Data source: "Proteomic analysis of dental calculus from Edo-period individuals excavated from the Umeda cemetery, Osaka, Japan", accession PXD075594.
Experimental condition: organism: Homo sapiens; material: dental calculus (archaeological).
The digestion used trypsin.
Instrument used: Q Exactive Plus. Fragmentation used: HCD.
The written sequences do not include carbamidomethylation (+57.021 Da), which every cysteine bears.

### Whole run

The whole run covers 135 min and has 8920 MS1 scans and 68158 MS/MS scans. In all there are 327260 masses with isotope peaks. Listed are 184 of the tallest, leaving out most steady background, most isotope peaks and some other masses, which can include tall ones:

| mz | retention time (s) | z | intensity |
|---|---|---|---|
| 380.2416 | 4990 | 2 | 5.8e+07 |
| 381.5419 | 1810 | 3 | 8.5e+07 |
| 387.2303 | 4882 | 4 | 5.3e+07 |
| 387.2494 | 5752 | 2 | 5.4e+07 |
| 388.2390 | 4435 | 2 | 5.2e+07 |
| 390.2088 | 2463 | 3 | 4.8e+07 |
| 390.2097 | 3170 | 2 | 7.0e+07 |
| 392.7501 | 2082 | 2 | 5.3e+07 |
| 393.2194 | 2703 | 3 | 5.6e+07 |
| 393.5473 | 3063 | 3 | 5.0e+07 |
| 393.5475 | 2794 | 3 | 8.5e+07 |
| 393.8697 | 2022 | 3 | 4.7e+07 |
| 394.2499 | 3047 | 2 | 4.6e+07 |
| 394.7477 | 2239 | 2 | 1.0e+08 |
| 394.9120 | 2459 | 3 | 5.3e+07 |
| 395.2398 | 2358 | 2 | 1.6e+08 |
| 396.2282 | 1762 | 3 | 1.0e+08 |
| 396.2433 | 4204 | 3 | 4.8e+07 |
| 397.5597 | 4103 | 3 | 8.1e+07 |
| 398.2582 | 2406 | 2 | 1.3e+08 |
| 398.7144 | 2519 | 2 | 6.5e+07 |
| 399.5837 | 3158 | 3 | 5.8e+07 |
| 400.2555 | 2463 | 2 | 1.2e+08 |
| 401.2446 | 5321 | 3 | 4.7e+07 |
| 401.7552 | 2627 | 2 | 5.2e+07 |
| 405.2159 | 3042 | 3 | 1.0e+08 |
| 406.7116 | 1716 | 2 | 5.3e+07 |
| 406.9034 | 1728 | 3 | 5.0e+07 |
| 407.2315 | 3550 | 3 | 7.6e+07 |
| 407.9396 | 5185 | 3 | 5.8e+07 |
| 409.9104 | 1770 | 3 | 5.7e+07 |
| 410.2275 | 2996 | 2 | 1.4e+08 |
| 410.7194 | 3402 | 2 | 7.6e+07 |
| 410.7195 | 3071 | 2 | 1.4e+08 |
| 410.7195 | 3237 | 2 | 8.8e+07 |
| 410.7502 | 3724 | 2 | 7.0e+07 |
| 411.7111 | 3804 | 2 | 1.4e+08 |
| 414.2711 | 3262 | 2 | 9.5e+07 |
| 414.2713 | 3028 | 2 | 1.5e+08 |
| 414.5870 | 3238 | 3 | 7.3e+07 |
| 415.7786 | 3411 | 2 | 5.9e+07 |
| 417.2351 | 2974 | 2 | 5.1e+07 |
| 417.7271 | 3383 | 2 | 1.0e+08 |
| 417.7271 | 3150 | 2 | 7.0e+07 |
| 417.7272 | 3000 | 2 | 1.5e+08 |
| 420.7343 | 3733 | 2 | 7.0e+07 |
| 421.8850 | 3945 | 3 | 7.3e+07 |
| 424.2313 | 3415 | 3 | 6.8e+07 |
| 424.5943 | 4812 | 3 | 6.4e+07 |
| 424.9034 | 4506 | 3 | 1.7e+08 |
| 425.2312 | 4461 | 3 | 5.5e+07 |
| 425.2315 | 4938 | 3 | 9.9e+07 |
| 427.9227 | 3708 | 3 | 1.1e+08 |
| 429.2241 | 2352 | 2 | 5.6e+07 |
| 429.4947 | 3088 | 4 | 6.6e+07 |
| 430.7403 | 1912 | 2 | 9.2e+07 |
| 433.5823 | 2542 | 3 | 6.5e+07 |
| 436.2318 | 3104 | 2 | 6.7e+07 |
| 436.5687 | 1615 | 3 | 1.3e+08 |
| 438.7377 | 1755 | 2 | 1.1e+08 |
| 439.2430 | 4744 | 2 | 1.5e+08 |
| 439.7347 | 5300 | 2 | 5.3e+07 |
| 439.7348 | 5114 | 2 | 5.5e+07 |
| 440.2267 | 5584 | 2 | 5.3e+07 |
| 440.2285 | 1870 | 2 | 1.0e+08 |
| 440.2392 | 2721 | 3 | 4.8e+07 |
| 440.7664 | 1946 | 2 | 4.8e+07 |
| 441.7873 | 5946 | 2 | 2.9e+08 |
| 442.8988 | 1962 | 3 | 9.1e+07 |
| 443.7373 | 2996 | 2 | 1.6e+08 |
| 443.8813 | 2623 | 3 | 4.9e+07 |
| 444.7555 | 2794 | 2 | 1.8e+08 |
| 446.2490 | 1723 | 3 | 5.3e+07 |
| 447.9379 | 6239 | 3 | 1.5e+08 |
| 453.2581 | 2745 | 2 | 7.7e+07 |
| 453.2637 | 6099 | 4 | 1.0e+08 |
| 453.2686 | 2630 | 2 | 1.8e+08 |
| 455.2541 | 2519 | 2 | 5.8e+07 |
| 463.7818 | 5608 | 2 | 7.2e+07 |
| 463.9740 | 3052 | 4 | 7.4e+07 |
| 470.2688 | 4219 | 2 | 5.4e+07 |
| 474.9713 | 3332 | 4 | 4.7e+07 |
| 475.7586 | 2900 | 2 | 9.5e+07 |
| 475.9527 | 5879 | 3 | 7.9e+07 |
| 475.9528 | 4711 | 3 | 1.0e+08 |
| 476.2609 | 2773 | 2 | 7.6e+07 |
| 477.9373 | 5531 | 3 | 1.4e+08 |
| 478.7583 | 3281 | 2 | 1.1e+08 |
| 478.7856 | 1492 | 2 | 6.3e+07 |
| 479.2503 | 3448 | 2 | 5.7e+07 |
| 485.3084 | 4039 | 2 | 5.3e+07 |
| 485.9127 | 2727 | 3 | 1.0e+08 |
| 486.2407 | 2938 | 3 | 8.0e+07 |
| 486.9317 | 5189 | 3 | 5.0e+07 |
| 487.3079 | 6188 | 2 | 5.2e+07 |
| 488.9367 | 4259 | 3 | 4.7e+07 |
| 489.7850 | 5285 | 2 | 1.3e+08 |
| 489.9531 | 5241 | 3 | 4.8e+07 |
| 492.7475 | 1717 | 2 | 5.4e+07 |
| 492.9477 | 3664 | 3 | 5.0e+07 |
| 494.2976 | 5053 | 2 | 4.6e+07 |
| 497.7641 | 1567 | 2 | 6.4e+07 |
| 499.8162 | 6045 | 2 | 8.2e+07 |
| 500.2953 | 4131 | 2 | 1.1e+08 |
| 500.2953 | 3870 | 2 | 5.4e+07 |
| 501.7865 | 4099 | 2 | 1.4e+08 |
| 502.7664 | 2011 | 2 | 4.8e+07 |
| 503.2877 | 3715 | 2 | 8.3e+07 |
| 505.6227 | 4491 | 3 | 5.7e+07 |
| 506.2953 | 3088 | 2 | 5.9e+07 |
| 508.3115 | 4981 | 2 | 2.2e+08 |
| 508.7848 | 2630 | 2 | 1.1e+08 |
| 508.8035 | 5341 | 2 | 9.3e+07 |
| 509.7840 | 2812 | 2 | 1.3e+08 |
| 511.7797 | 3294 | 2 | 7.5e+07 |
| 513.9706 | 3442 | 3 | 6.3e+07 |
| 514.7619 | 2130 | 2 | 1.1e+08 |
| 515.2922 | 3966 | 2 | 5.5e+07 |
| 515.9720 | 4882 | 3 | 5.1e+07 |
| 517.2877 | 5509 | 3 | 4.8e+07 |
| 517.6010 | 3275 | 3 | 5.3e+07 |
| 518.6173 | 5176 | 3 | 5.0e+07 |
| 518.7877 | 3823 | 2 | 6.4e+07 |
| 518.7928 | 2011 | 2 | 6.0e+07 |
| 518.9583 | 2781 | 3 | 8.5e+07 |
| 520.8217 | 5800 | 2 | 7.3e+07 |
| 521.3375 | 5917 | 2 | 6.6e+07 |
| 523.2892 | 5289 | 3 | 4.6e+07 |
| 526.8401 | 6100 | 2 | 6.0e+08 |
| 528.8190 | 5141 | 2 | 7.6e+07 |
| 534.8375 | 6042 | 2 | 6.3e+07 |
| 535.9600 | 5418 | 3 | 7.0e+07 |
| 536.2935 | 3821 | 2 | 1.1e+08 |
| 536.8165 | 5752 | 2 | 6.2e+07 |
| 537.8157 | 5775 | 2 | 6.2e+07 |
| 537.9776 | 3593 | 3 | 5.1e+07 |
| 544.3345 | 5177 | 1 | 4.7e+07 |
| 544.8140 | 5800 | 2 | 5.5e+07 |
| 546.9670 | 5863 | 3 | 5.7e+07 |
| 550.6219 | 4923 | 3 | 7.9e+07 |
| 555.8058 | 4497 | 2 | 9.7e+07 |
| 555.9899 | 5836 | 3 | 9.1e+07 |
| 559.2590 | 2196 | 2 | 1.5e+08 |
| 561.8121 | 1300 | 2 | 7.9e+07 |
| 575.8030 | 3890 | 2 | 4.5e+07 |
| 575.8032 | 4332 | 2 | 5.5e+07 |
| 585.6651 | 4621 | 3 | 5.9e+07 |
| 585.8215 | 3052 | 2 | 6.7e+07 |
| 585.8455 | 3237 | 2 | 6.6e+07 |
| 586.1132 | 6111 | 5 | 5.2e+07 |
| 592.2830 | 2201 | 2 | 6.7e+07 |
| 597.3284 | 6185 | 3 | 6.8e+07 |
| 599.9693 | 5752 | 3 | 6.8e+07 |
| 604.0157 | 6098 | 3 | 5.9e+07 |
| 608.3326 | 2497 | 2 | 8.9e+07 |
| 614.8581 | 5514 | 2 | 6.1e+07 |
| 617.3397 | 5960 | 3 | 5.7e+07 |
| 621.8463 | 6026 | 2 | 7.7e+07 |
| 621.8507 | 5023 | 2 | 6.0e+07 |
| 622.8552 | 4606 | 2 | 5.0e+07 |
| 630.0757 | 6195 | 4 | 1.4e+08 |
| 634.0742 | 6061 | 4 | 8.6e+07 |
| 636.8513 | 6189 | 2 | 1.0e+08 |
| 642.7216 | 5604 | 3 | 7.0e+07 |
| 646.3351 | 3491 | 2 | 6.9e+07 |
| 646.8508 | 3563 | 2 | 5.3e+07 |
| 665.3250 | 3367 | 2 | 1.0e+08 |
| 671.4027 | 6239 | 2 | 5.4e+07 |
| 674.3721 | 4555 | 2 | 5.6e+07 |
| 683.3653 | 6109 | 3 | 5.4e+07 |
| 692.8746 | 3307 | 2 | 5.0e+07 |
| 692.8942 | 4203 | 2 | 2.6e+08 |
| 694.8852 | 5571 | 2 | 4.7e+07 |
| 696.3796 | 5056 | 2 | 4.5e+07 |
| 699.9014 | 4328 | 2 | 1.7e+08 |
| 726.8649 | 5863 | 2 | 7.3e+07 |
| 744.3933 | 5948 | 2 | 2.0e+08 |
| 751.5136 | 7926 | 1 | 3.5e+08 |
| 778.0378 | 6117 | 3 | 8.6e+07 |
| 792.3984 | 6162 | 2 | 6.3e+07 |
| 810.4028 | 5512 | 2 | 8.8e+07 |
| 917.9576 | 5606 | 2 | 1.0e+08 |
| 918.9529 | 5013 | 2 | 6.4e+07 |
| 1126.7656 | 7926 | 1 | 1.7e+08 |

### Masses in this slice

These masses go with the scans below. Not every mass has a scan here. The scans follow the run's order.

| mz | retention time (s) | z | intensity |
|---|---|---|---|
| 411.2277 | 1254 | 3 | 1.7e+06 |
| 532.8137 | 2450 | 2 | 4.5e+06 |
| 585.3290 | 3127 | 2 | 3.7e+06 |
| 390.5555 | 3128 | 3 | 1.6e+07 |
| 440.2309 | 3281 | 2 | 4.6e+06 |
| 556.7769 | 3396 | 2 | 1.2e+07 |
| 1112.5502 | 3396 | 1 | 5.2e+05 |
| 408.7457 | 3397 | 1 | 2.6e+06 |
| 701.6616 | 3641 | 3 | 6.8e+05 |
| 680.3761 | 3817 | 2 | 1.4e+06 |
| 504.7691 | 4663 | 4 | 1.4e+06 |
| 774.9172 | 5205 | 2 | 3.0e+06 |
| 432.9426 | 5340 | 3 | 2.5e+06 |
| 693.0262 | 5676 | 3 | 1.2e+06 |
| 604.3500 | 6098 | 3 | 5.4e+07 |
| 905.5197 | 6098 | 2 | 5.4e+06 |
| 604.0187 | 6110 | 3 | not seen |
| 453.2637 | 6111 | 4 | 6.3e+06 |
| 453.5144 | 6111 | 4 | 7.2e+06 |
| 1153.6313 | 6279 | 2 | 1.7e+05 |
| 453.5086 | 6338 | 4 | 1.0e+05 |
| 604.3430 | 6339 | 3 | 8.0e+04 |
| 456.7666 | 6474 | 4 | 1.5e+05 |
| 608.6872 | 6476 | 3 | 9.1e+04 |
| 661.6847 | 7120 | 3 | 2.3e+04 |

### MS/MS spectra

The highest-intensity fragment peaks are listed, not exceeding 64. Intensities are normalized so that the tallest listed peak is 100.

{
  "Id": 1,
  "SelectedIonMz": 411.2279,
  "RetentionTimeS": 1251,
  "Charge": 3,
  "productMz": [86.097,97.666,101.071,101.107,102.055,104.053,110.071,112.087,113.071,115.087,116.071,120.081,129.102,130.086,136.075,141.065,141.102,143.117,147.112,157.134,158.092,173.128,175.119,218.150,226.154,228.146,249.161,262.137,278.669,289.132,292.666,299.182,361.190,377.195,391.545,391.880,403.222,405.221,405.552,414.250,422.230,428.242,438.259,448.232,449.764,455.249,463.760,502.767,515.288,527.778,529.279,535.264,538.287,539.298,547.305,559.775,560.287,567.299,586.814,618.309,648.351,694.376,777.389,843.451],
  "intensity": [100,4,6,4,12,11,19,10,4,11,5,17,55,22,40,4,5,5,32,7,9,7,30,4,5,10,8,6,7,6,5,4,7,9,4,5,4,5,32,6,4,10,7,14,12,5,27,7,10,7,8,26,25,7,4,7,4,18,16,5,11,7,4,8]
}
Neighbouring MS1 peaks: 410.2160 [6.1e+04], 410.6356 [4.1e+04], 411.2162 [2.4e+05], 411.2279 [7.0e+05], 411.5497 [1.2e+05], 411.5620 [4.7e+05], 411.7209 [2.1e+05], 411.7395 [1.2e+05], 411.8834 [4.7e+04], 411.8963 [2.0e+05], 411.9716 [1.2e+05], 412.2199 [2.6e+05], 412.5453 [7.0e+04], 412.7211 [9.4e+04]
Annotation: 86.097: imm. L/I; 405.552: precursor-NH3³⁺; 175.119: y1; 463.760: b9²⁺; 535.264: y5; 538.287: y10²⁺; 567.299: b5-NH3; 448.232: y4; 102.055: imm. E; 648.351: y6; 104.053: imm. M; 428.242: b8²⁺; 228.146: b2; 112.087: imm. R-NH3; 377.195: y3; 158.092: y1-NH3; 529.279: b10²⁺; 502.767: y9²⁺; 438.259: b4-NH3; 289.132: y2-NH3; 292.666: b5²⁺; 455.249: b9-NH3²⁺; 405.221: precursor-H2O³⁺; 299.182: b3; 777.389: y7
Match: RAARELSAAMR (near certain)

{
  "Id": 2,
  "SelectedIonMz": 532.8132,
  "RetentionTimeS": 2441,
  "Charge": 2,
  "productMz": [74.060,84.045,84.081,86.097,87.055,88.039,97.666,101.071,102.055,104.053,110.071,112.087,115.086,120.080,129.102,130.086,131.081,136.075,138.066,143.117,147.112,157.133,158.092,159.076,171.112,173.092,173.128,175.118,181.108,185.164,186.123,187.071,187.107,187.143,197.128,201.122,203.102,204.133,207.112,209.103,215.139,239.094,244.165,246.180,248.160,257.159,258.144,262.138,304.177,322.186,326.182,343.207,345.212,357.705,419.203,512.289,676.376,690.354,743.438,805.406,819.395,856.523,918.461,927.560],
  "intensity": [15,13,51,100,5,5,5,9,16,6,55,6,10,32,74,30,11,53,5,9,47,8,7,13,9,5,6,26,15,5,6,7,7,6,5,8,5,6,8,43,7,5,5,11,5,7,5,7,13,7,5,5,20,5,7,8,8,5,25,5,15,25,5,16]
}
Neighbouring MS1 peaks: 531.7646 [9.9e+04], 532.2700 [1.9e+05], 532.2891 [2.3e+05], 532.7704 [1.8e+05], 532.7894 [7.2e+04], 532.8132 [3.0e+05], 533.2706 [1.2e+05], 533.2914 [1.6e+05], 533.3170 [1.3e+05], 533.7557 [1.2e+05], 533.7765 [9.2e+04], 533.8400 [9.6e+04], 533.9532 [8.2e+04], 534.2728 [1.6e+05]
Annotation: 86.097: imm. L/I; 110.071: imm. H; 209.103: b2; 175.118: y1; 856.523: y8; 743.438: y7; 927.560: y9; 74.060: imm. T; 181.108: a2; 304.177: b3-H2O; 322.186: b3; 158.092: y1-NH3; 112.087: imm. R-NH3; 343.207: y3; 326.182: y3-NH3
Match: HAISTIVPAR (near certain)

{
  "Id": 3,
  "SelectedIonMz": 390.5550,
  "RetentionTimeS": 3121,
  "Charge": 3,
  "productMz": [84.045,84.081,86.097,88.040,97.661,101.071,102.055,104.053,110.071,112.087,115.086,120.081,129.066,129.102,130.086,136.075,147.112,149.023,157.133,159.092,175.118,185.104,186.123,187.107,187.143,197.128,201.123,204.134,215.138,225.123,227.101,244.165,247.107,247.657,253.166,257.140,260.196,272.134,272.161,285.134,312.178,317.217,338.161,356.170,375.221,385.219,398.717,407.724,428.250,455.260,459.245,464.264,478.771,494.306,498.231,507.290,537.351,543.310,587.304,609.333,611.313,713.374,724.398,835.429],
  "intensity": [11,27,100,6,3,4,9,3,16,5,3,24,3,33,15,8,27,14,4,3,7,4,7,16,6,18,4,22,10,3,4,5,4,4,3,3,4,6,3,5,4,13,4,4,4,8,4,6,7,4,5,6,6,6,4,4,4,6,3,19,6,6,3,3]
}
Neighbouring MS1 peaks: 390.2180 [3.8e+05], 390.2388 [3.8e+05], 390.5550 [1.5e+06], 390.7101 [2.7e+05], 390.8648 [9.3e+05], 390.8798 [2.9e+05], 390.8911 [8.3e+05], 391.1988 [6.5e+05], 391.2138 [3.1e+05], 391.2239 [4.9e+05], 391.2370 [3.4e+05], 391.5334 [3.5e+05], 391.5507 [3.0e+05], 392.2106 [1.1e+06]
Annotation: 86.097: imm. L/I; 129.102: y1-H2O; 147.112: y1; 84.081: imm. K-NH3; 204.134: y2; 609.333: b5-H2O; 187.107: y2-NH3; 130.086: y1-NH3; 317.217: y3; 84.045: imm. E-H2O; 215.138: a2; 102.055: a1; 385.219: int LRD; 428.250: y4-H2O; 186.123: y2-H2O; 494.306: b4-H2O; 543.310: y5; 407.724: y7²⁺; 88.040: imm. D; 272.134: int RD; 464.264: y8²⁺; 112.087: imm. R-NH3; 398.717: y7-H2O²⁺; 247.657: b4-H2O²⁺; 227.101: int PE; 498.231: int RDPE; 455.260: y8-H2O²⁺; 272.161: y5²⁺; 724.398: b6; 225.123: b2-H2O; 835.429: b7-H2O
Match: ELLRDPELGK (near certain)

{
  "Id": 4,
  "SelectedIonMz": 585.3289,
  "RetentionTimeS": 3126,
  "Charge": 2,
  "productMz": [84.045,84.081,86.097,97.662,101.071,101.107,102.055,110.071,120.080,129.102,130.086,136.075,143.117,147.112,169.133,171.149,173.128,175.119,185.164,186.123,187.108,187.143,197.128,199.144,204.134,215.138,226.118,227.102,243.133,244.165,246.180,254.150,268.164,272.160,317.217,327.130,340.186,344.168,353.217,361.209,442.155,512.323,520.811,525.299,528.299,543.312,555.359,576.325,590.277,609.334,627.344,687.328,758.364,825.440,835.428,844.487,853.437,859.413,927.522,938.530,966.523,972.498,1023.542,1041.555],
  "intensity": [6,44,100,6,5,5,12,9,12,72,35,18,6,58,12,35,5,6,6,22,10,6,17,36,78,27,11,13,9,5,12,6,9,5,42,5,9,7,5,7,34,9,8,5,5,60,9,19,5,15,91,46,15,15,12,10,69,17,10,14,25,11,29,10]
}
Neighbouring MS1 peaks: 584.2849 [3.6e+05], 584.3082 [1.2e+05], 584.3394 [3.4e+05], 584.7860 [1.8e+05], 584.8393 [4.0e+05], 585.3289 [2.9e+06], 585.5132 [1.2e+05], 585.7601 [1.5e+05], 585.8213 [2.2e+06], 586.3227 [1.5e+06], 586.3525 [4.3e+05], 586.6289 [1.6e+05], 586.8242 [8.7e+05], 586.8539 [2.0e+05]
Same neutral mass as scan 3, at another charge and at about the same time. Shared peaks include scan 3's y1, y2, y3, y5 and y5²⁺.
Annotation: 86.097: imm. L/I; 627.344: b5; 204.134: y2; 129.102: y1-H2O; 853.437: b7; 543.312: y5; 147.112: y1; 84.081: imm. K-NH3; 317.217: y3; 130.086: y1-NH3; 1023.542: b9; 215.138: a2; 966.523: b8; 186.123: y2-H2O; 576.325: precursor-H2O²⁺; 825.440: a7; 609.334: b5-H2O; 938.530: a8; 227.102: int PE; 835.428: b7-H2O; 102.055: a1; 187.108: y2-NH3; 927.522: y8; 340.186: int PEL; 243.133: b2; 520.811: y9²⁺; 84.045: imm. E-H2O; 525.299: y5-H2O; 272.160: y5²⁺; 101.107: imm. K
Match: ELLRDPELGK (near certain)

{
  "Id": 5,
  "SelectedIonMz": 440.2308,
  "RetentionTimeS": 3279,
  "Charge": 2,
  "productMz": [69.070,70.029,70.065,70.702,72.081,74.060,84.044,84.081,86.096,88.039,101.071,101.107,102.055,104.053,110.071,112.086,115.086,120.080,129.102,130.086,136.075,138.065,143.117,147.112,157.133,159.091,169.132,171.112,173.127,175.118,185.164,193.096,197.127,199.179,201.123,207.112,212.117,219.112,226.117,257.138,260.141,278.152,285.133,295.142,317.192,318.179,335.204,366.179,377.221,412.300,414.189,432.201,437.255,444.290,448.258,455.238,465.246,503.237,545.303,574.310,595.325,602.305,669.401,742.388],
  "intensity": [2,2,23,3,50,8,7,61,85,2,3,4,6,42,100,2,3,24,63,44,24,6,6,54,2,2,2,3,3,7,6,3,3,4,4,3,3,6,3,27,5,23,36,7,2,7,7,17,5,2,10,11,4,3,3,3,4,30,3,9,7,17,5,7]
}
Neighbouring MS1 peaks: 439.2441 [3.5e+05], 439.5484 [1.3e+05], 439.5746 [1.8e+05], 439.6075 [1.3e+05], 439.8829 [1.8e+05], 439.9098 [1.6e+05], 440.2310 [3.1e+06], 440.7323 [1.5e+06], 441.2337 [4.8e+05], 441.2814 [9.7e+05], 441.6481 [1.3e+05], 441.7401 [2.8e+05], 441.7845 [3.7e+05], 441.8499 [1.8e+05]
Annotation: 110.071: imm. H; 129.102: y1-H2O; 84.081: imm. K-NH3; 147.112: y1; 72.081: imm. V; 130.086: y1-NH3; 104.053: imm. M; 285.133: b2; 503.237: b4; 257.138: a2; 120.080: imm. F; 278.152: y2; 602.305: b5; 366.179: int FFA; 432.201: b3; 414.189: b3-H2O; 574.310: a5; 318.179: int FAV; 295.142: int FF; 595.325: y5; 742.388: y6; 143.117: int AV-CO; 219.112: int FA; 377.221: y3; 260.141: y2-H2O; 101.107: imm. K; 465.246: int FFAV; 448.258: y4; 171.112: int AV
Match: HFFAVMK (near certain)

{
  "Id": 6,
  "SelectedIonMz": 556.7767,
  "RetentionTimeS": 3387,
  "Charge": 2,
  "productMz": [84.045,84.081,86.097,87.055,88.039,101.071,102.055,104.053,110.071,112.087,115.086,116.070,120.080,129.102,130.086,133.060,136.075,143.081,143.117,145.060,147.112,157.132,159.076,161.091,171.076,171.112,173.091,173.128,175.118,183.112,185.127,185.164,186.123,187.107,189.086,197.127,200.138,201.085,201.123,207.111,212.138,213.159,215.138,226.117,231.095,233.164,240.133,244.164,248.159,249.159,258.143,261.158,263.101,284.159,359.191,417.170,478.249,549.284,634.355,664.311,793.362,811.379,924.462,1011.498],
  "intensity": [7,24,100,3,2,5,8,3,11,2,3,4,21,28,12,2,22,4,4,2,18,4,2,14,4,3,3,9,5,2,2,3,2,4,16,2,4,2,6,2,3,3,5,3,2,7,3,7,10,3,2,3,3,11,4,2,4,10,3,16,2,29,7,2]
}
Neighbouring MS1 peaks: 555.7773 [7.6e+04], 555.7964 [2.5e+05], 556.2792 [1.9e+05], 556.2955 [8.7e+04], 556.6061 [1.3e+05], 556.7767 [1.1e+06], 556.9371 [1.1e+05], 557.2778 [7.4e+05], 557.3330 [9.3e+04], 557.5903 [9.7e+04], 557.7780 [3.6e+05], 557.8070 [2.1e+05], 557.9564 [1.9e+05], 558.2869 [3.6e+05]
Annotation: 86.097: imm. L/I; 811.379: y7; 129.102: y1-H2O; 84.081: imm. K-NH3; 120.080: imm. F; 147.112: y1; 664.311: y6; 189.086: b2; 161.091: a2; 130.086: y1-NH3; 284.159: b3-H2O; 549.284: y5; 248.159: y2; 173.128: int SI-CO; 102.055: imm. E; 924.462: y8; 84.045: imm. E-H2O; 233.164: int IF-CO; 201.123: int SI; 478.249: y4; 171.076: b2-H2O; 359.191: y3-H2O; 173.091: int AT; 261.158: int IF; 263.101: int FD; 793.362: y7-H2O; 88.039: imm. D; 231.095: int TE; 183.112: int SI-H2O; 1011.498: y9
Match: TSIFDATETK (near certain)

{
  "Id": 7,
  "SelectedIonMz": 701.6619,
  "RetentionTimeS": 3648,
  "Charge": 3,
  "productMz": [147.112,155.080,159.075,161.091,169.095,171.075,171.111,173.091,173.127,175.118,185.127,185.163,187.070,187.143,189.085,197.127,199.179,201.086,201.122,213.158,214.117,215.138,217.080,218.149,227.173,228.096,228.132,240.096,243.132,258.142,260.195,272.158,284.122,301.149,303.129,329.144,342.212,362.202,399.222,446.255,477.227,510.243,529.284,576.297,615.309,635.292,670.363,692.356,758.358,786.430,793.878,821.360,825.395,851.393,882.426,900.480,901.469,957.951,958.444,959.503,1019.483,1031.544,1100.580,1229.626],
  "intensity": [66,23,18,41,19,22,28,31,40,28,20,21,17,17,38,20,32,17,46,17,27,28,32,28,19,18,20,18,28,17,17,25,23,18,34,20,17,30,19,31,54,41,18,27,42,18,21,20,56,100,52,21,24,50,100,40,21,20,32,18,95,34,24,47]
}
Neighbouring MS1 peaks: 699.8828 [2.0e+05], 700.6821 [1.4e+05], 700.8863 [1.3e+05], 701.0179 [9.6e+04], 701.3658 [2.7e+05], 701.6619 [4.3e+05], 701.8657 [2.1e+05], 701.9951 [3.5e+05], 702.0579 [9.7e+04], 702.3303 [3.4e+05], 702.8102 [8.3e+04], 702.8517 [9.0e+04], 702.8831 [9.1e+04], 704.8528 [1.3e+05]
Annotation: 882.426: y8; 1019.483: y9; 758.358: y14²⁺; 793.878: y15²⁺; 851.393: y16²⁺; 1229.626: y11; 615.309: y11²⁺; 510.243: y9²⁺; 161.091: a2; 189.085: b2; 303.129: b4; 958.444: y19²⁺ 13C; 175.118: y1; 214.117: int GGV; 825.395: y7; 171.075: b2-H2O; 957.951: y19²⁺; 329.144: int GGVD; 228.096: b3-H2O
Match: STGGVDADGNPIHGTFETTAR (near certain)

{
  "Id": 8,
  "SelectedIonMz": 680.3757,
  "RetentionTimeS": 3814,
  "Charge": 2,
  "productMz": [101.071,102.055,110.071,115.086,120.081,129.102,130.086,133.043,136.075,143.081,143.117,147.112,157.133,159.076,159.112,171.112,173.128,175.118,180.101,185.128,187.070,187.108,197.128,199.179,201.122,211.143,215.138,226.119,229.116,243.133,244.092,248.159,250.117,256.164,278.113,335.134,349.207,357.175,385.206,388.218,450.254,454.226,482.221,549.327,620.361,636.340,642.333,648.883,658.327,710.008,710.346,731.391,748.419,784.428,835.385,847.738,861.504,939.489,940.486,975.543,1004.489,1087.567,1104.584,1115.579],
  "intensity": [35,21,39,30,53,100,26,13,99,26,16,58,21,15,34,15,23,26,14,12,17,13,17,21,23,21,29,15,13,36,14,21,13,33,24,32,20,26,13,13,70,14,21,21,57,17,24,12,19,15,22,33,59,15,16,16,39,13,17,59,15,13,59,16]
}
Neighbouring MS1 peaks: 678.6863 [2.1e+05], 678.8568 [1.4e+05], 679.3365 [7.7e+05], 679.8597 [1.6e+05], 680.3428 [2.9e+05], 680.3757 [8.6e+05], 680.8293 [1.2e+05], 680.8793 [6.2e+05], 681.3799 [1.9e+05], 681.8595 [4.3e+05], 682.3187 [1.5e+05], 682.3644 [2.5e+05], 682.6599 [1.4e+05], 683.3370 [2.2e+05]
Annotation: 129.102: y1-H2O; 450.254: y4; 748.419: y7; 975.543: y9; 1104.584: y10; 147.112: y1; 620.361: y6; 861.504: y8; 101.071: imm. Q; 256.164: b3; 731.391: y7-NH3; 115.086: a2; 143.081: b2; 130.086: y1-NH3; 357.175: int IEN; 549.327: y5; 102.055: imm. E; 248.159: y2; 482.221: b5-NH3; 349.207: y3; 636.340: y12-NH3²⁺; 1087.567: y10-NH3; 385.206: b4
Match: AAIENLQAVTTTK (near certain)

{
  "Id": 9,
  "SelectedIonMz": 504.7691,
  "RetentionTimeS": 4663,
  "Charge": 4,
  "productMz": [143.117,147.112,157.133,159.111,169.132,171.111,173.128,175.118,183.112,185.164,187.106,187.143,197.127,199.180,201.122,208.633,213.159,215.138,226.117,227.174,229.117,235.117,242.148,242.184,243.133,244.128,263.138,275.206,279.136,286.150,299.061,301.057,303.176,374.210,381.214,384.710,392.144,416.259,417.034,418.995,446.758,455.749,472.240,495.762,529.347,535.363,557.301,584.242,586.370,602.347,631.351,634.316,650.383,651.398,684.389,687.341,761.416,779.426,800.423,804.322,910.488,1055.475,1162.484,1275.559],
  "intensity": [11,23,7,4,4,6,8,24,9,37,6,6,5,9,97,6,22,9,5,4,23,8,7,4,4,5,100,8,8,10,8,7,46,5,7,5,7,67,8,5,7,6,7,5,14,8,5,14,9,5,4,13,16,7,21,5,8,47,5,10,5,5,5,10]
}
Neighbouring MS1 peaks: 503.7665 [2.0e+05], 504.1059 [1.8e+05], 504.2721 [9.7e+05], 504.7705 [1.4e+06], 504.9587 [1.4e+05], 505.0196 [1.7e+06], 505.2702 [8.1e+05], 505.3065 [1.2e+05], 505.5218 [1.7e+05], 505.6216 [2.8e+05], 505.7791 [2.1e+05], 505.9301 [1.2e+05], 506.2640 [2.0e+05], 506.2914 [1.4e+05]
Annotation: 416.259: y3; 303.176: y2; 185.164: a2; 175.118: y1; 213.159: b2; 684.389: b6; 529.347: y4; 584.242: int PHYAD; 634.316: b11²⁺; 286.150: y2-NH3; 586.370: y5; 472.240: int LDKD; 208.633: y3²⁺
Match: IVLDKDPHYADYGLIQR (near certain)

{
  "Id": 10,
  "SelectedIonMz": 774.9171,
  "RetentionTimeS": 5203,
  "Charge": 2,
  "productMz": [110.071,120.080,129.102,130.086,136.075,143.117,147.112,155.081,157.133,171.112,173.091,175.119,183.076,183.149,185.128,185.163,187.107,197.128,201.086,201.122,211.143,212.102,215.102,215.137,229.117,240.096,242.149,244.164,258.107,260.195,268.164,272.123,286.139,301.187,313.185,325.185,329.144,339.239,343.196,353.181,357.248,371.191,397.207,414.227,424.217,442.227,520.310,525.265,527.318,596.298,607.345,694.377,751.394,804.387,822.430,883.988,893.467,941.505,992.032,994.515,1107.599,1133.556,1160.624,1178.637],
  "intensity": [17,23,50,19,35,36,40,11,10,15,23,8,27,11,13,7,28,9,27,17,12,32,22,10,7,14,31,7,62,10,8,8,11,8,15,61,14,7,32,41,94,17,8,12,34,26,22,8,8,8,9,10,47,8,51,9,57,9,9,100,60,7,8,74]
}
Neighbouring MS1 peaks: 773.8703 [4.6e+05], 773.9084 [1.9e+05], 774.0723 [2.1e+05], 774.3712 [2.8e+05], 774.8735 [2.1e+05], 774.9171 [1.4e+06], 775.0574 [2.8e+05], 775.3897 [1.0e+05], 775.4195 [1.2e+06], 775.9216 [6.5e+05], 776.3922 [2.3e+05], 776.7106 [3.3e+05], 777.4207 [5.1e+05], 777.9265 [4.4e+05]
Annotation: 994.515: y10; 357.248: y3; 1178.637: y12; 258.107: b3; 1107.599: y11; 893.467: y9; 822.430: y8; 129.102: y1-H2O; 751.394: y7; 353.181: b4-H2O; 147.112: y1; 143.117: int GI-CO; 136.075: imm. Y; 424.217: b5-H2O; 343.196: a4; 242.149: int AGI; 183.076: b2-H2O; 201.086: b2; 442.227: b5; 173.091: a2; 520.310: y4; 130.086: y1-NH3; 371.191: b4; 313.185: int AGIA; 171.112: int GI; 240.096: b3-H2O; 185.128: int IA; 211.143: int PL; 183.149: int PL-CO; 157.133: int IA-CO; 260.195: y2; 215.137: int LT; 694.377: y6; 607.345: y5; 197.128: int LT-H2O; 1160.624: y12-H2O; 339.239: y3-H2O
Match: EAGIALTAAGSSYPLK (near certain)

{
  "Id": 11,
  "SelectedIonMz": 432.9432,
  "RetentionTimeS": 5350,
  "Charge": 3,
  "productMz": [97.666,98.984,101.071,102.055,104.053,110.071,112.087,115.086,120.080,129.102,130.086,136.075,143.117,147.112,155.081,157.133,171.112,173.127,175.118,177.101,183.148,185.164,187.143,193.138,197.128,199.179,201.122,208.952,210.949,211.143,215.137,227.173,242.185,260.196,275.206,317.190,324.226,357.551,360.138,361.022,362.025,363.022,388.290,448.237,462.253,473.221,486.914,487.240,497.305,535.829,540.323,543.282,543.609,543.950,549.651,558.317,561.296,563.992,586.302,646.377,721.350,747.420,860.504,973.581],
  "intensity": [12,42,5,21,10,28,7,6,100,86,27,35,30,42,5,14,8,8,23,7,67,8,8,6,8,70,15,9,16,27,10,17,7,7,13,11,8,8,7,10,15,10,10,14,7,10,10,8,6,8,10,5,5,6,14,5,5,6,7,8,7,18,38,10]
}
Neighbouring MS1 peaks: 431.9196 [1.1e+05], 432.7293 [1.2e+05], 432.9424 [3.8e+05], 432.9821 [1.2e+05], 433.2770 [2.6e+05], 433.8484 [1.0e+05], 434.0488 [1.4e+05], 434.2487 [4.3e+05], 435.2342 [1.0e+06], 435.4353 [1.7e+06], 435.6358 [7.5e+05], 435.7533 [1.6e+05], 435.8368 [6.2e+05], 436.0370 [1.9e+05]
Annotation: none
Match: no peptide assigned

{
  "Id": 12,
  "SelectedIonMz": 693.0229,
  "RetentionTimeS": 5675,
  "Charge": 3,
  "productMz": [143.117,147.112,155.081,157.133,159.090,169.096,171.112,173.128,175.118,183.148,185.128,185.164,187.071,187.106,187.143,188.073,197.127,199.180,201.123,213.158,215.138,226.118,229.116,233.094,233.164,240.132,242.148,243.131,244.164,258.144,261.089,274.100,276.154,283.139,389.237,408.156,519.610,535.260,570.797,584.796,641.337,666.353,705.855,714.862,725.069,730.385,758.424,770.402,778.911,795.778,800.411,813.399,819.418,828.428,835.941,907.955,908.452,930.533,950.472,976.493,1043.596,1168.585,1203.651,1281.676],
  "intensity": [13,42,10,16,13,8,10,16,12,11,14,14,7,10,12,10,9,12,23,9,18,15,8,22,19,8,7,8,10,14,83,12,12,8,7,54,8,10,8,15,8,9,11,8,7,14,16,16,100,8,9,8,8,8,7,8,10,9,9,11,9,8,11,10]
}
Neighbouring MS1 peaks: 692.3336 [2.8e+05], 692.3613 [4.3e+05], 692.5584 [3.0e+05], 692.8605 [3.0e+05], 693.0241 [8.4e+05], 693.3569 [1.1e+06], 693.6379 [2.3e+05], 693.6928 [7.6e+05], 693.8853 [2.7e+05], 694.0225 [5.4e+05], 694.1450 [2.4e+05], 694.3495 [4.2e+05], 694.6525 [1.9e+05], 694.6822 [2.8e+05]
Annotation: 778.911: y15²⁺; 261.089: b2; 408.156: b3; 147.112: y1; 233.094: a2; 215.138: int IE-CO; 157.133: int LA-CO; 770.402: y15-NH3²⁺; 226.118: int PGA; 258.144: y2-H2O; 730.385: y14²⁺; 185.164: int VI-CO; 185.128: int LA; 276.154: y2; 1203.651: y10; 155.081: int PG; 930.533: y8; 213.158: int VI; 666.353: y12²⁺; 283.139: int PGAG; 243.131: int IE; 389.237: y3
Match: MEFIPGAGACLATRNVIEK (near certain)

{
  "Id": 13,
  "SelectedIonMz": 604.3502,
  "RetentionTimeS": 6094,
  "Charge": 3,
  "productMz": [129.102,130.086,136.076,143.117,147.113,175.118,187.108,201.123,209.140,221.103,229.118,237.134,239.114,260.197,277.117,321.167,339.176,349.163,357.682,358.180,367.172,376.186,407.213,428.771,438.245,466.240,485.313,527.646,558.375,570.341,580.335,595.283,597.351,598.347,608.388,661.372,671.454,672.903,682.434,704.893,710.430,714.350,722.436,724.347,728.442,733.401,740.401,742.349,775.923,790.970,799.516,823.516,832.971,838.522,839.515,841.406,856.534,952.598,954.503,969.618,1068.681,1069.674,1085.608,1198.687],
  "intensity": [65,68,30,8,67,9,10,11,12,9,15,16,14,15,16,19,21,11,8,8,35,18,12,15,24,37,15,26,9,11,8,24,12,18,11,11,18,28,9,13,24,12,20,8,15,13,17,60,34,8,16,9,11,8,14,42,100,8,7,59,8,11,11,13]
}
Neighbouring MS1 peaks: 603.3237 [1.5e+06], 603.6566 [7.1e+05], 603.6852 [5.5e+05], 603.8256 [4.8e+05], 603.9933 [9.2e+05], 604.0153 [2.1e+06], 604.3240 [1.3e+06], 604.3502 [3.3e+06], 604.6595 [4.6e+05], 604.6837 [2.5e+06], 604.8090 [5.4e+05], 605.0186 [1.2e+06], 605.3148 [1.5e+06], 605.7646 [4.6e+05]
Annotation: 856.534: y8; 130.086: y1-NH3; 147.113: y1; 129.102: y1-H2O; 742.349: b7; 969.618: y9; 466.240: b5; 367.172: b4; 775.923: b15²⁺; 672.903: y12²⁺; 527.646: y14³⁺; 595.283: b6; 438.245: a5; 339.176: a4; 722.436: y13²⁺; 376.186: int VEF; 671.454: y6; 740.401: b14²⁺; 277.117: int EF; 237.134: int HV; 799.516: y7; 485.313: y9²⁺; 229.118: int VE; 428.771: y8²⁺; 260.197: y2; 839.515: y8-NH3; 239.114: int TH; 704.893: b13²⁺; 209.140: int HV-CO; 201.123: int VE-CO; 349.163: b4-H2O; 832.971: y15-NH3²⁺; 558.375: y5; 221.103: int TH-H2O; 1068.681: y10; 724.347: b7-H2O; 952.598: y9-NH3; 580.335: y16³⁺; 790.970: y14²⁺; 954.503: b9
Match: AGTHVEFVLGQIRAALK at M+1 (near certain)

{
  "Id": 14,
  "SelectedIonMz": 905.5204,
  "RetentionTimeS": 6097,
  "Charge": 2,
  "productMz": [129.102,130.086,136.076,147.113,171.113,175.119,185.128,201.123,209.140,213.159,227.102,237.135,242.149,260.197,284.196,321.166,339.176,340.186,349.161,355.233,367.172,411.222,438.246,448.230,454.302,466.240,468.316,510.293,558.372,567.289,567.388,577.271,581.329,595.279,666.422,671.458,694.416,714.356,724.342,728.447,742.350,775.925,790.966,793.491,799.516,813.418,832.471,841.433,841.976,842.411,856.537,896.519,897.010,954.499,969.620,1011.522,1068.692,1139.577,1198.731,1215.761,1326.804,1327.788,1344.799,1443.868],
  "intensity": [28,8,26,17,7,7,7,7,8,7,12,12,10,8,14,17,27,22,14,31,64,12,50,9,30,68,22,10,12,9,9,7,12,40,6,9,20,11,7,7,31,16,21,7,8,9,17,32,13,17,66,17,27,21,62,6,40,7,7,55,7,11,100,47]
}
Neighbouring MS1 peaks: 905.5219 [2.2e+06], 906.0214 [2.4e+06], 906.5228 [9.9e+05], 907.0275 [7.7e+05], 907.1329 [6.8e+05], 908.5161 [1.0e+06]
Annotation: 1344.799: y12; 466.240: b5; 856.537: y8; 367.172: b4; 969.620: y9; 1215.761: y11; 438.246: a5; 1443.868: y13; 1068.692: y10; 595.279: b6; 742.350: b7; 129.102: y1-H2O; 897.010: precursor-NH3²⁺; 339.176: a4; 790.966: y14²⁺; 954.499: b9; 896.519: precursor-H2O²⁺; 832.471: b16²⁺; 147.113: y1; 775.925: b15²⁺; 349.161: b4-H2O; 237.135: int HV; 558.372: y5; 714.356: a7; 242.149: int QI; 567.289: a6; 671.458: y6; 448.230: b5-H2O; 130.086: y1-NH3; 209.140: int HV-CO; 799.516: y7; 260.197: y2; 185.128: int AL; 1198.731: y11-NH3; 724.342: b7-H2O; 1139.577: b11; 171.113: int LG; 577.271: b6-H2O; 213.159: int VL; 1011.522: b10
Match: AGTHVEFVLGQIRAALK (near certain)

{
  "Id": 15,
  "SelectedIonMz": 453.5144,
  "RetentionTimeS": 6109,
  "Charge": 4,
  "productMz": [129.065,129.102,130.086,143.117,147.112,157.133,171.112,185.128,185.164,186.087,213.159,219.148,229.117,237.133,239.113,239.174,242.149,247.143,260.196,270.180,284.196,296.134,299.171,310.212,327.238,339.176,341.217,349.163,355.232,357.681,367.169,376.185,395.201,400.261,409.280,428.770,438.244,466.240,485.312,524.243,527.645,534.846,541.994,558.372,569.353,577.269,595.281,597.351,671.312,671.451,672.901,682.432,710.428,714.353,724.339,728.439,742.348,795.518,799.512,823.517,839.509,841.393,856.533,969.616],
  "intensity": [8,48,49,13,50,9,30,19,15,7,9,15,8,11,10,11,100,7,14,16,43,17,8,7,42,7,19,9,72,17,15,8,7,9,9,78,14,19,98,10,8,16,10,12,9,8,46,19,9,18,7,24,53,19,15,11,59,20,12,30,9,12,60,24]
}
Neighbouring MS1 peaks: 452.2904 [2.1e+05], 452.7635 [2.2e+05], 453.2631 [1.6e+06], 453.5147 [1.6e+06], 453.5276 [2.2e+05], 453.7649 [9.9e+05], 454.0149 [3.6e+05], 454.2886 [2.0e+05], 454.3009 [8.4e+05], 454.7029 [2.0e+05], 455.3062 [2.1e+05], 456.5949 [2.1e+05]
Annotation: 242.149: int QI; 485.312: y9²⁺; 428.770: y8²⁺; 856.533: y8; 742.348: b7; 147.112: y1; 130.086: y1-NH3; 129.102: y1-H2O; 595.281: b6; 171.112: int LG; 969.616: y9; 185.128: int AL; 466.240: b5; 714.353: a7; 671.451: y6; 296.134: int GTH; 270.180: int VLG; 534.846: y10²⁺; 185.164: int VL-CO; 724.339: b7-H2O; 367.169: b4; 219.148: int FV-CO; 260.196: y2; 438.244: a5; 143.117: int LG-CO; 558.372: y5; 799.512: y7; 237.133: int HV; 239.113: int TH; 839.509: y8-NH3; 400.261: y7²⁺; 157.133: int AL-CO; 213.159: int VL; 349.163: b4-H2O; 129.065: b2; 577.269: b6-H2O; 299.171: int LGQ; 229.117: int VE; 527.645: y14³⁺; 376.185: int VEF; 672.901: y12²⁺; 395.201: int GTHV; 186.087: int GQ; 247.143: int FV; 339.176: a4
Match: AGTHVEFVLGQIRAALK at M+1 (near certain)

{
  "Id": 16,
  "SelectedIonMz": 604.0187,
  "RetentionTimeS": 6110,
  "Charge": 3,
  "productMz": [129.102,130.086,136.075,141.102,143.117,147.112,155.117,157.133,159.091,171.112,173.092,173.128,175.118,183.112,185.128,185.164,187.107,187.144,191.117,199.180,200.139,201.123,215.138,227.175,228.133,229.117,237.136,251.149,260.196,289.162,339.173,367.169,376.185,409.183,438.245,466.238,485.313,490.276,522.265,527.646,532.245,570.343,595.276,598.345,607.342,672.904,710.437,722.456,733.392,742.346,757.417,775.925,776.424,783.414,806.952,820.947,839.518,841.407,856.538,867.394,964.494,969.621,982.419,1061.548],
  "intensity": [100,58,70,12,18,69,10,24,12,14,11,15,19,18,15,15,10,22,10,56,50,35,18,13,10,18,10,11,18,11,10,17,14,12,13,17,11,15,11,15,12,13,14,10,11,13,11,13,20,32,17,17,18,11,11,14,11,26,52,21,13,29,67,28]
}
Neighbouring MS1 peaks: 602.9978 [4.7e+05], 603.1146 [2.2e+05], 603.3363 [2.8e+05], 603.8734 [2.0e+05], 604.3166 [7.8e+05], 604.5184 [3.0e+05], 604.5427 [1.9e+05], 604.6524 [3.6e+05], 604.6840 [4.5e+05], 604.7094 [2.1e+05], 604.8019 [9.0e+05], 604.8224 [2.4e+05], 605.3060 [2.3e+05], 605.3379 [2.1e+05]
Same neutral mass as scan 14, at another charge and at about the same time. Recurring here: scan 14's b5, b6, b7, b15²⁺, y1, y2, y8 and y9.
Annotation: 129.102: y1-H2O; 147.112: y1; 130.086: y1-NH3; 856.538: y8; 742.346: b7; 969.621: y9; 841.407: b8; 776.424: b15²⁺ 13C; 260.196: y2; 466.238: b5; 367.169: b4; 775.925: b15²⁺; 527.646: y14³⁺; 595.276: b6; 376.185: int VEF; 438.245: a5; 672.904: y12²⁺; 839.518: y8-NH3; 485.313: y9²⁺; 598.345: precursor-NH3³⁺
Match: AGTHVEFVLGQIRAALK (near certain)

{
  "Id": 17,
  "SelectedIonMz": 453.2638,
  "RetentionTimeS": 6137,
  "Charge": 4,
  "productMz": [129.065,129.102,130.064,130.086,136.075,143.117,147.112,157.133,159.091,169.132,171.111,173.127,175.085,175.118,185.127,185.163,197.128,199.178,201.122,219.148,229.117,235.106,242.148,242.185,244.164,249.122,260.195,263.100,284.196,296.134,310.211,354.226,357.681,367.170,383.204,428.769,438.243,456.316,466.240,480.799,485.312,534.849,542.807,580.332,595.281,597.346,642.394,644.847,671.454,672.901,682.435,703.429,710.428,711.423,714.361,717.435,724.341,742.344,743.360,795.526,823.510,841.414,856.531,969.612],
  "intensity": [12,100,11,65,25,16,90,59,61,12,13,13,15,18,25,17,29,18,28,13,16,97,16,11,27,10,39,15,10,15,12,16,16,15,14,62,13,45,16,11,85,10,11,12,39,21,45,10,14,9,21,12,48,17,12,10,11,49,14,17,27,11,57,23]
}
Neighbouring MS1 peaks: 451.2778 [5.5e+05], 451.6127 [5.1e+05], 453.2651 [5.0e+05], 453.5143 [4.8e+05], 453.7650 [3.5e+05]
Same neutral mass as scan 14, in a different charge state. The peaks in common include scan 14's b5, b6, b7, y1, y2, y6, y8 and y9.
Annotation: 129.102: y1-H2O; 147.112: y1; 485.312: y9²⁺; 130.086: y1-NH3; 428.769: y8²⁺; 856.531: y8; 742.344: b7; 595.281: b6; 260.195: y2; 969.612: y9; 466.240: b5; 296.134: int GTH; 175.085: b4-H2O²⁺; 367.170: b4; 671.454: y6; 438.243: a5; 129.065: b2; 580.332: y16³⁺; 841.414: b8; 724.341: b7-H2O; 242.185: y2-H2O; 534.849: y10²⁺; 672.901: y12²⁺
Match: AGTHVEFVLGQIRAALK (near certain)

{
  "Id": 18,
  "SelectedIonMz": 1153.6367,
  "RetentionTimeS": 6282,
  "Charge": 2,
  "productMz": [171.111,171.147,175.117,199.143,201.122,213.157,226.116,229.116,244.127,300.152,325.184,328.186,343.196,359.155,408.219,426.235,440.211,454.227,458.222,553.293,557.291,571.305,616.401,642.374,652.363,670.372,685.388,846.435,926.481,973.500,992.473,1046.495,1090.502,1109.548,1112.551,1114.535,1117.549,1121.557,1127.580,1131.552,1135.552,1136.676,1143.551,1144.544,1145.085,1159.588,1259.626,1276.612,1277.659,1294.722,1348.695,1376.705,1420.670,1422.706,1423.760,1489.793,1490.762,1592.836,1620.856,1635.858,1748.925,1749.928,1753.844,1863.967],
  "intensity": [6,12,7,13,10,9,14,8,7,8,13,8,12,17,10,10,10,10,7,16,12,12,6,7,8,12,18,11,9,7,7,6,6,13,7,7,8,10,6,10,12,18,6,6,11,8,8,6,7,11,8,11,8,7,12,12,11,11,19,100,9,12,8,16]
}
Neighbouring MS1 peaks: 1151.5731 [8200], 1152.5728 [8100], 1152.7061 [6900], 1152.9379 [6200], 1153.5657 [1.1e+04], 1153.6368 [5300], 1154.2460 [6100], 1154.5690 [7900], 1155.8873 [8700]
Annotation: 1635.858: y17; 1620.856: b16; 1136.676: y12; 685.388: y8; 359.155: int GSVD; 1863.967: y19; 226.116: int PAG; 325.184: b4-H2O; 199.143: b2; 1423.760: y15; 171.147: a2; 343.196: b4; 1749.928: y18 13C; 670.372: b7; 557.291: b6; 1294.722: y14; 1748.925: y18; 652.363: b7-H2O; 328.186: int VDL; 244.127: int VGS; 642.374: a7; 1422.706: b14; 973.500: y20-NH3²⁺
Match: VVGSVDLPDEGTPRVVPAGTVLGA at M+1 (very likely)

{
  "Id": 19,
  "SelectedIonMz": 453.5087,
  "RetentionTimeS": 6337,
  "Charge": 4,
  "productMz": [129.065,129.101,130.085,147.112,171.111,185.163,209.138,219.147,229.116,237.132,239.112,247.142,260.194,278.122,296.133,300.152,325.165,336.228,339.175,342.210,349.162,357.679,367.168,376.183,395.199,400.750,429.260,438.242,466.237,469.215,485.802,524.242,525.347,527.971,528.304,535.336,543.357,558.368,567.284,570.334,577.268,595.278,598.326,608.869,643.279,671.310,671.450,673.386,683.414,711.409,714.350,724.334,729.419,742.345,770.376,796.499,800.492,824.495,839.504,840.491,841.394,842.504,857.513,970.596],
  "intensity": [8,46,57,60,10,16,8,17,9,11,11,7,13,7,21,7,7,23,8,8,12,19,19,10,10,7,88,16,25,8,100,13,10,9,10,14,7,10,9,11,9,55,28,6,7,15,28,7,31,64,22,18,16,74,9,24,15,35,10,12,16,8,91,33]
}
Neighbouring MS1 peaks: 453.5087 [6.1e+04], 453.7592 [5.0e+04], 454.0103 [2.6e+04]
Relative to scan 16, this peptide measures about 0.97 Da heavier. Recurring here: that scan's b4, b5, b6, b7, y1 and y2. Shifted by that mass, divided by the ion's charge: scan 16's y8 to 857.513, y9 to 970.596, y9²⁺ to 485.802, y12²⁺ to 673.386, y14³⁺ to 527.971.
Annotation: 485.802: y9²⁺; 857.513: y8; 429.260: y8²⁺; 742.345: b7; 147.112: y1; 130.085: y1-NH3; 595.278: b6; 129.101: y1-H2O; 970.596: y9; 671.450: y6; 466.237: b5; 336.228: y6²⁺; 714.350: a7; 296.133: int GTH; 367.168: b4; 724.334: b7-H2O; 219.147: int FV-CO; 438.242: a5; 800.492: y7; 535.336: y10²⁺; 260.194: y2; 349.162: b4-H2O; 840.491: y8-NH3; 237.132: int HV; 239.112: int TH; 558.368: y5; 528.304: y14³⁺ 13C; 376.183: int VEF; 395.199: int GTHV; 171.111: int LG; 229.116: int VE; 577.268: b6-H2O; 567.284: a6; 527.971: y14³⁺; 129.065: b2; 209.138: int HV-CO; 339.175: a4; 400.750: y7²⁺; 300.152: int LGQ[Deamidated]; 278.122: int GTH-H2O; 673.386: y12²⁺; 247.142: int FV; 608.869: y11²⁺
Match: AGTHVEFVLGQ[Deamidated]IRAALK (near certain)

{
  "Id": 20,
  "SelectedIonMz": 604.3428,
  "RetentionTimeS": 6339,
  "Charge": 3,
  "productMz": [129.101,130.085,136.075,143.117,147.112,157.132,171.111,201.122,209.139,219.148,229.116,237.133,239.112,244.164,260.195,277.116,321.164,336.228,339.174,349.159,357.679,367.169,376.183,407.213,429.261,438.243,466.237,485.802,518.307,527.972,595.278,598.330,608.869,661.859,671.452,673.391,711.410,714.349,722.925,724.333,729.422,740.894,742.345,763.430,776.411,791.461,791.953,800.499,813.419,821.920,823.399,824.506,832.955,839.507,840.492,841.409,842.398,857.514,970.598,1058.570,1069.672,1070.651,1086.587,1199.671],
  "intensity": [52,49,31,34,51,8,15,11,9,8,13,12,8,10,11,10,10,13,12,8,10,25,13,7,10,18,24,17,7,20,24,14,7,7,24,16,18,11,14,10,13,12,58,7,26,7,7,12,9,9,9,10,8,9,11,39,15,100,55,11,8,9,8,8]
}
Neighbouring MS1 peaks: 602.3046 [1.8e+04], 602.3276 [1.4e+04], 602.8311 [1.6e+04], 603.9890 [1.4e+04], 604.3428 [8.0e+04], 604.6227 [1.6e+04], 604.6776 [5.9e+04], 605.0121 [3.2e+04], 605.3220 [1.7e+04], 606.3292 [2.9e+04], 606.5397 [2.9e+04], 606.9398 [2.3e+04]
The same neutral mass as scan 19, at another charge and at about the same time. Recurring here: scan 19's y7, y8, y8²⁺, y9, y9²⁺, y11²⁺, y12²⁺ and y14³⁺.
Annotation: 857.514: y8; 742.345: b7; 970.598: y9; 129.101: y1-H2O; 147.112: y1; 130.085: y1-NH3; 841.409: b8; 143.117: int LG-CO; 776.411: b15²⁺; 367.169: b4; 466.237: b5; 595.278: b6; 671.452: y6; 527.972: y14³⁺; 438.243: a5; 485.802: y9²⁺; 673.391: y12²⁺; 171.111: int LG; 598.330: precursor-H2O³⁺; 722.925: y13²⁺; 229.116: int VE; 336.228: y6²⁺; 376.183: int VEF; 339.174: a4; 740.894: b14²⁺; 800.499: y7; 237.133: int HV; 714.349: a7; 201.122: int VE-CO; 260.195: y2; 840.492: y8-NH3; 277.116: int EF; 429.261: y8²⁺; 724.333: b7-H2O; 823.399: b8-H2O; 209.139: int HV-CO; 813.419: a8; 349.159: b4-H2O; 1069.672: y10; 832.955: b16²⁺; 239.112: int TH; 791.461: y14²⁺; 608.869: y11²⁺
Match: AGTHVEFVLGQ[Deamidated]IRAALK (near certain)

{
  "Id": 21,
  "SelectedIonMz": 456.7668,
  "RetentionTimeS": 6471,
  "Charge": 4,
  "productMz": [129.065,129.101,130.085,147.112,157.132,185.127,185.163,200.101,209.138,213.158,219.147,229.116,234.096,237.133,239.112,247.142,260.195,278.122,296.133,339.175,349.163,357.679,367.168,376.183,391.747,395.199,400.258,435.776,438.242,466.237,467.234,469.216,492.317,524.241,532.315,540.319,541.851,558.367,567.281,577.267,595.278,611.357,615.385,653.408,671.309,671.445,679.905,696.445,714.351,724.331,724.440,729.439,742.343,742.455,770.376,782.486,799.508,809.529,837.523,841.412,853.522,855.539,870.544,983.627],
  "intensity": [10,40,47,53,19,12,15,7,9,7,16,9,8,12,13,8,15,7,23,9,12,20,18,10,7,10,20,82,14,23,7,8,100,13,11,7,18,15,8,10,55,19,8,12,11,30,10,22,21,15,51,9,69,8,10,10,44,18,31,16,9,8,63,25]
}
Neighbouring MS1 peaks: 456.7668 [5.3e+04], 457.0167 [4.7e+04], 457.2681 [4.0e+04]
Annotation: none
Match: not identified

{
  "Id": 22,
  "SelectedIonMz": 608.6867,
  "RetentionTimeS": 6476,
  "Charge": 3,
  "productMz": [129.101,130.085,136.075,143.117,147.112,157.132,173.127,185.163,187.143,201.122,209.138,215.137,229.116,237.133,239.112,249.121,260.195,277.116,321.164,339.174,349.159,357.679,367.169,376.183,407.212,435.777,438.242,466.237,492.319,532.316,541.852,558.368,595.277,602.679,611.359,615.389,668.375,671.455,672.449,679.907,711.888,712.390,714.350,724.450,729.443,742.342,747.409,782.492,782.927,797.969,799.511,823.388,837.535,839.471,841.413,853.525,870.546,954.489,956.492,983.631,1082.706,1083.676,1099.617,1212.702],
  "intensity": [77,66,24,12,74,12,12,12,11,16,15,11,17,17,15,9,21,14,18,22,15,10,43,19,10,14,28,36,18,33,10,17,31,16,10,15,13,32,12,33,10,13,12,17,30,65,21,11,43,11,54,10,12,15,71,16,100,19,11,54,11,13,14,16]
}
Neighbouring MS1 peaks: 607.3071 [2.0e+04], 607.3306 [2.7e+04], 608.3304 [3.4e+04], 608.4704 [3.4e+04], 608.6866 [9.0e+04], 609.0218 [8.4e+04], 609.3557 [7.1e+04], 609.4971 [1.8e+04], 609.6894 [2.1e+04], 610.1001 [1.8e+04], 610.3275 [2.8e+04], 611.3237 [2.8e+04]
Annotation: none
Match: unidentified

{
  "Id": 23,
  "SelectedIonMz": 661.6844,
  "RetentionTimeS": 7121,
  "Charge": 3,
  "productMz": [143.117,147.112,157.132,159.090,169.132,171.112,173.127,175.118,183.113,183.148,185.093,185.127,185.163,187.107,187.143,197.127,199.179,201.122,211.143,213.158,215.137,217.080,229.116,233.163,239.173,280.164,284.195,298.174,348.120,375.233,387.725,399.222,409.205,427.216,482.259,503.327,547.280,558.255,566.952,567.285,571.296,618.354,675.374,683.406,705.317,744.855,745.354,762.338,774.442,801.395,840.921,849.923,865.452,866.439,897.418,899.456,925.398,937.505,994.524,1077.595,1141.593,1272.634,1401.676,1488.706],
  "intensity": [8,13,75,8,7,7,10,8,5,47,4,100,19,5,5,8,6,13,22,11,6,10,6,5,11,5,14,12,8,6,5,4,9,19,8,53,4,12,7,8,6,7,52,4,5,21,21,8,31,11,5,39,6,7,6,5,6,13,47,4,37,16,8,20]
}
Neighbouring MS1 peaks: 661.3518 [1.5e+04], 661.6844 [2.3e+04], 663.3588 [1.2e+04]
Annotation: 185.127: b2; 157.132: a2; 503.327: y4; 675.374: y6; 994.524: y9; 183.148: int PL-CO; 849.923: y15²⁺; 1141.593: y10; 774.442: y7; 211.143: int PL; 745.354: y13²⁺ 13C; 744.855: y13²⁺; 1488.706: y13; 427.216: int PLSE; 185.163: int LV-CO; 1272.634: y11; 284.195: b3; 937.505: y8; 201.122: int LS; 147.112: y1; 558.255: int PLSEM; 298.174: int PLS; 801.395: y14²⁺; 213.158: int LV; 217.080: int SE; 173.127: int LS-CO; 567.285: y15³⁺ 13C; 1401.676: y12; 197.127: int VP; 348.120: int SEM; 618.354: y5; 169.132: int VP-CO; 866.439: b16-NH3²⁺; 566.952: y15³⁺; 571.296: y10²⁺; 229.116: int DL; 840.921: y15-H2O²⁺; 183.113: int LS-H2O; 387.725: y7²⁺; 280.164: int PLS-H2O; 899.456: y16²⁺
Match: ALVPLSEMFGYVGDLRSK at M+1 (near certain)

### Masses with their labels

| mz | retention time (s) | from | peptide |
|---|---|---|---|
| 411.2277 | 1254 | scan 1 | RAARELSAAMR |
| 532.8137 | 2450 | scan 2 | HAISTIVPAR |
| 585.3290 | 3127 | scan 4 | ELLRDPELGK |
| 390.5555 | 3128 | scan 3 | ELLRDPELGK |
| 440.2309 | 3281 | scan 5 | HFFAVMK |
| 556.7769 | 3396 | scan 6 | TSIFDATETK |
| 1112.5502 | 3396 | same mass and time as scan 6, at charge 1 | TSIFDATETK |
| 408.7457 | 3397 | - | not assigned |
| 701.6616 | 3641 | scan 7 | STGGVDADGNPIHGTFETTAR |
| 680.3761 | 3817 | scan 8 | AAIENLQAVTTTK |
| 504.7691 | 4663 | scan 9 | IVLDKDPHYADYGLIQR |
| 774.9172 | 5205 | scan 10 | EAGIALTAAGSSYPLK |
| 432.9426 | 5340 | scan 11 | not assigned |
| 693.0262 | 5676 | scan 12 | MEFIPGAGACLATRNVIEK |
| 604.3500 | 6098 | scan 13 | AGTHVEFVLGQIRAALK at M+1 |
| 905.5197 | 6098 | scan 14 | AGTHVEFVLGQIRAALK |
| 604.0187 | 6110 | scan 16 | AGTHVEFVLGQIRAALK |
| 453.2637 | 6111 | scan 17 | AGTHVEFVLGQIRAALK |
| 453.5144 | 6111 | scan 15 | AGTHVEFVLGQIRAALK at M+1 |
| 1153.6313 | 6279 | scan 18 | VVGSVDLPDEGTPRVVPAGTVLGA at M+1 |
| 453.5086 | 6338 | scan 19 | AGTHVEFVLGQ[Deamidated]IRAALK |
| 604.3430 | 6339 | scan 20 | AGTHVEFVLGQ[Deamidated]IRAALK |
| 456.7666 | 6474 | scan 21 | not assigned |
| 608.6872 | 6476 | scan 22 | not assigned |
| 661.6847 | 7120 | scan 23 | ALVPLSEMFGYVGDLRSK at M+1 |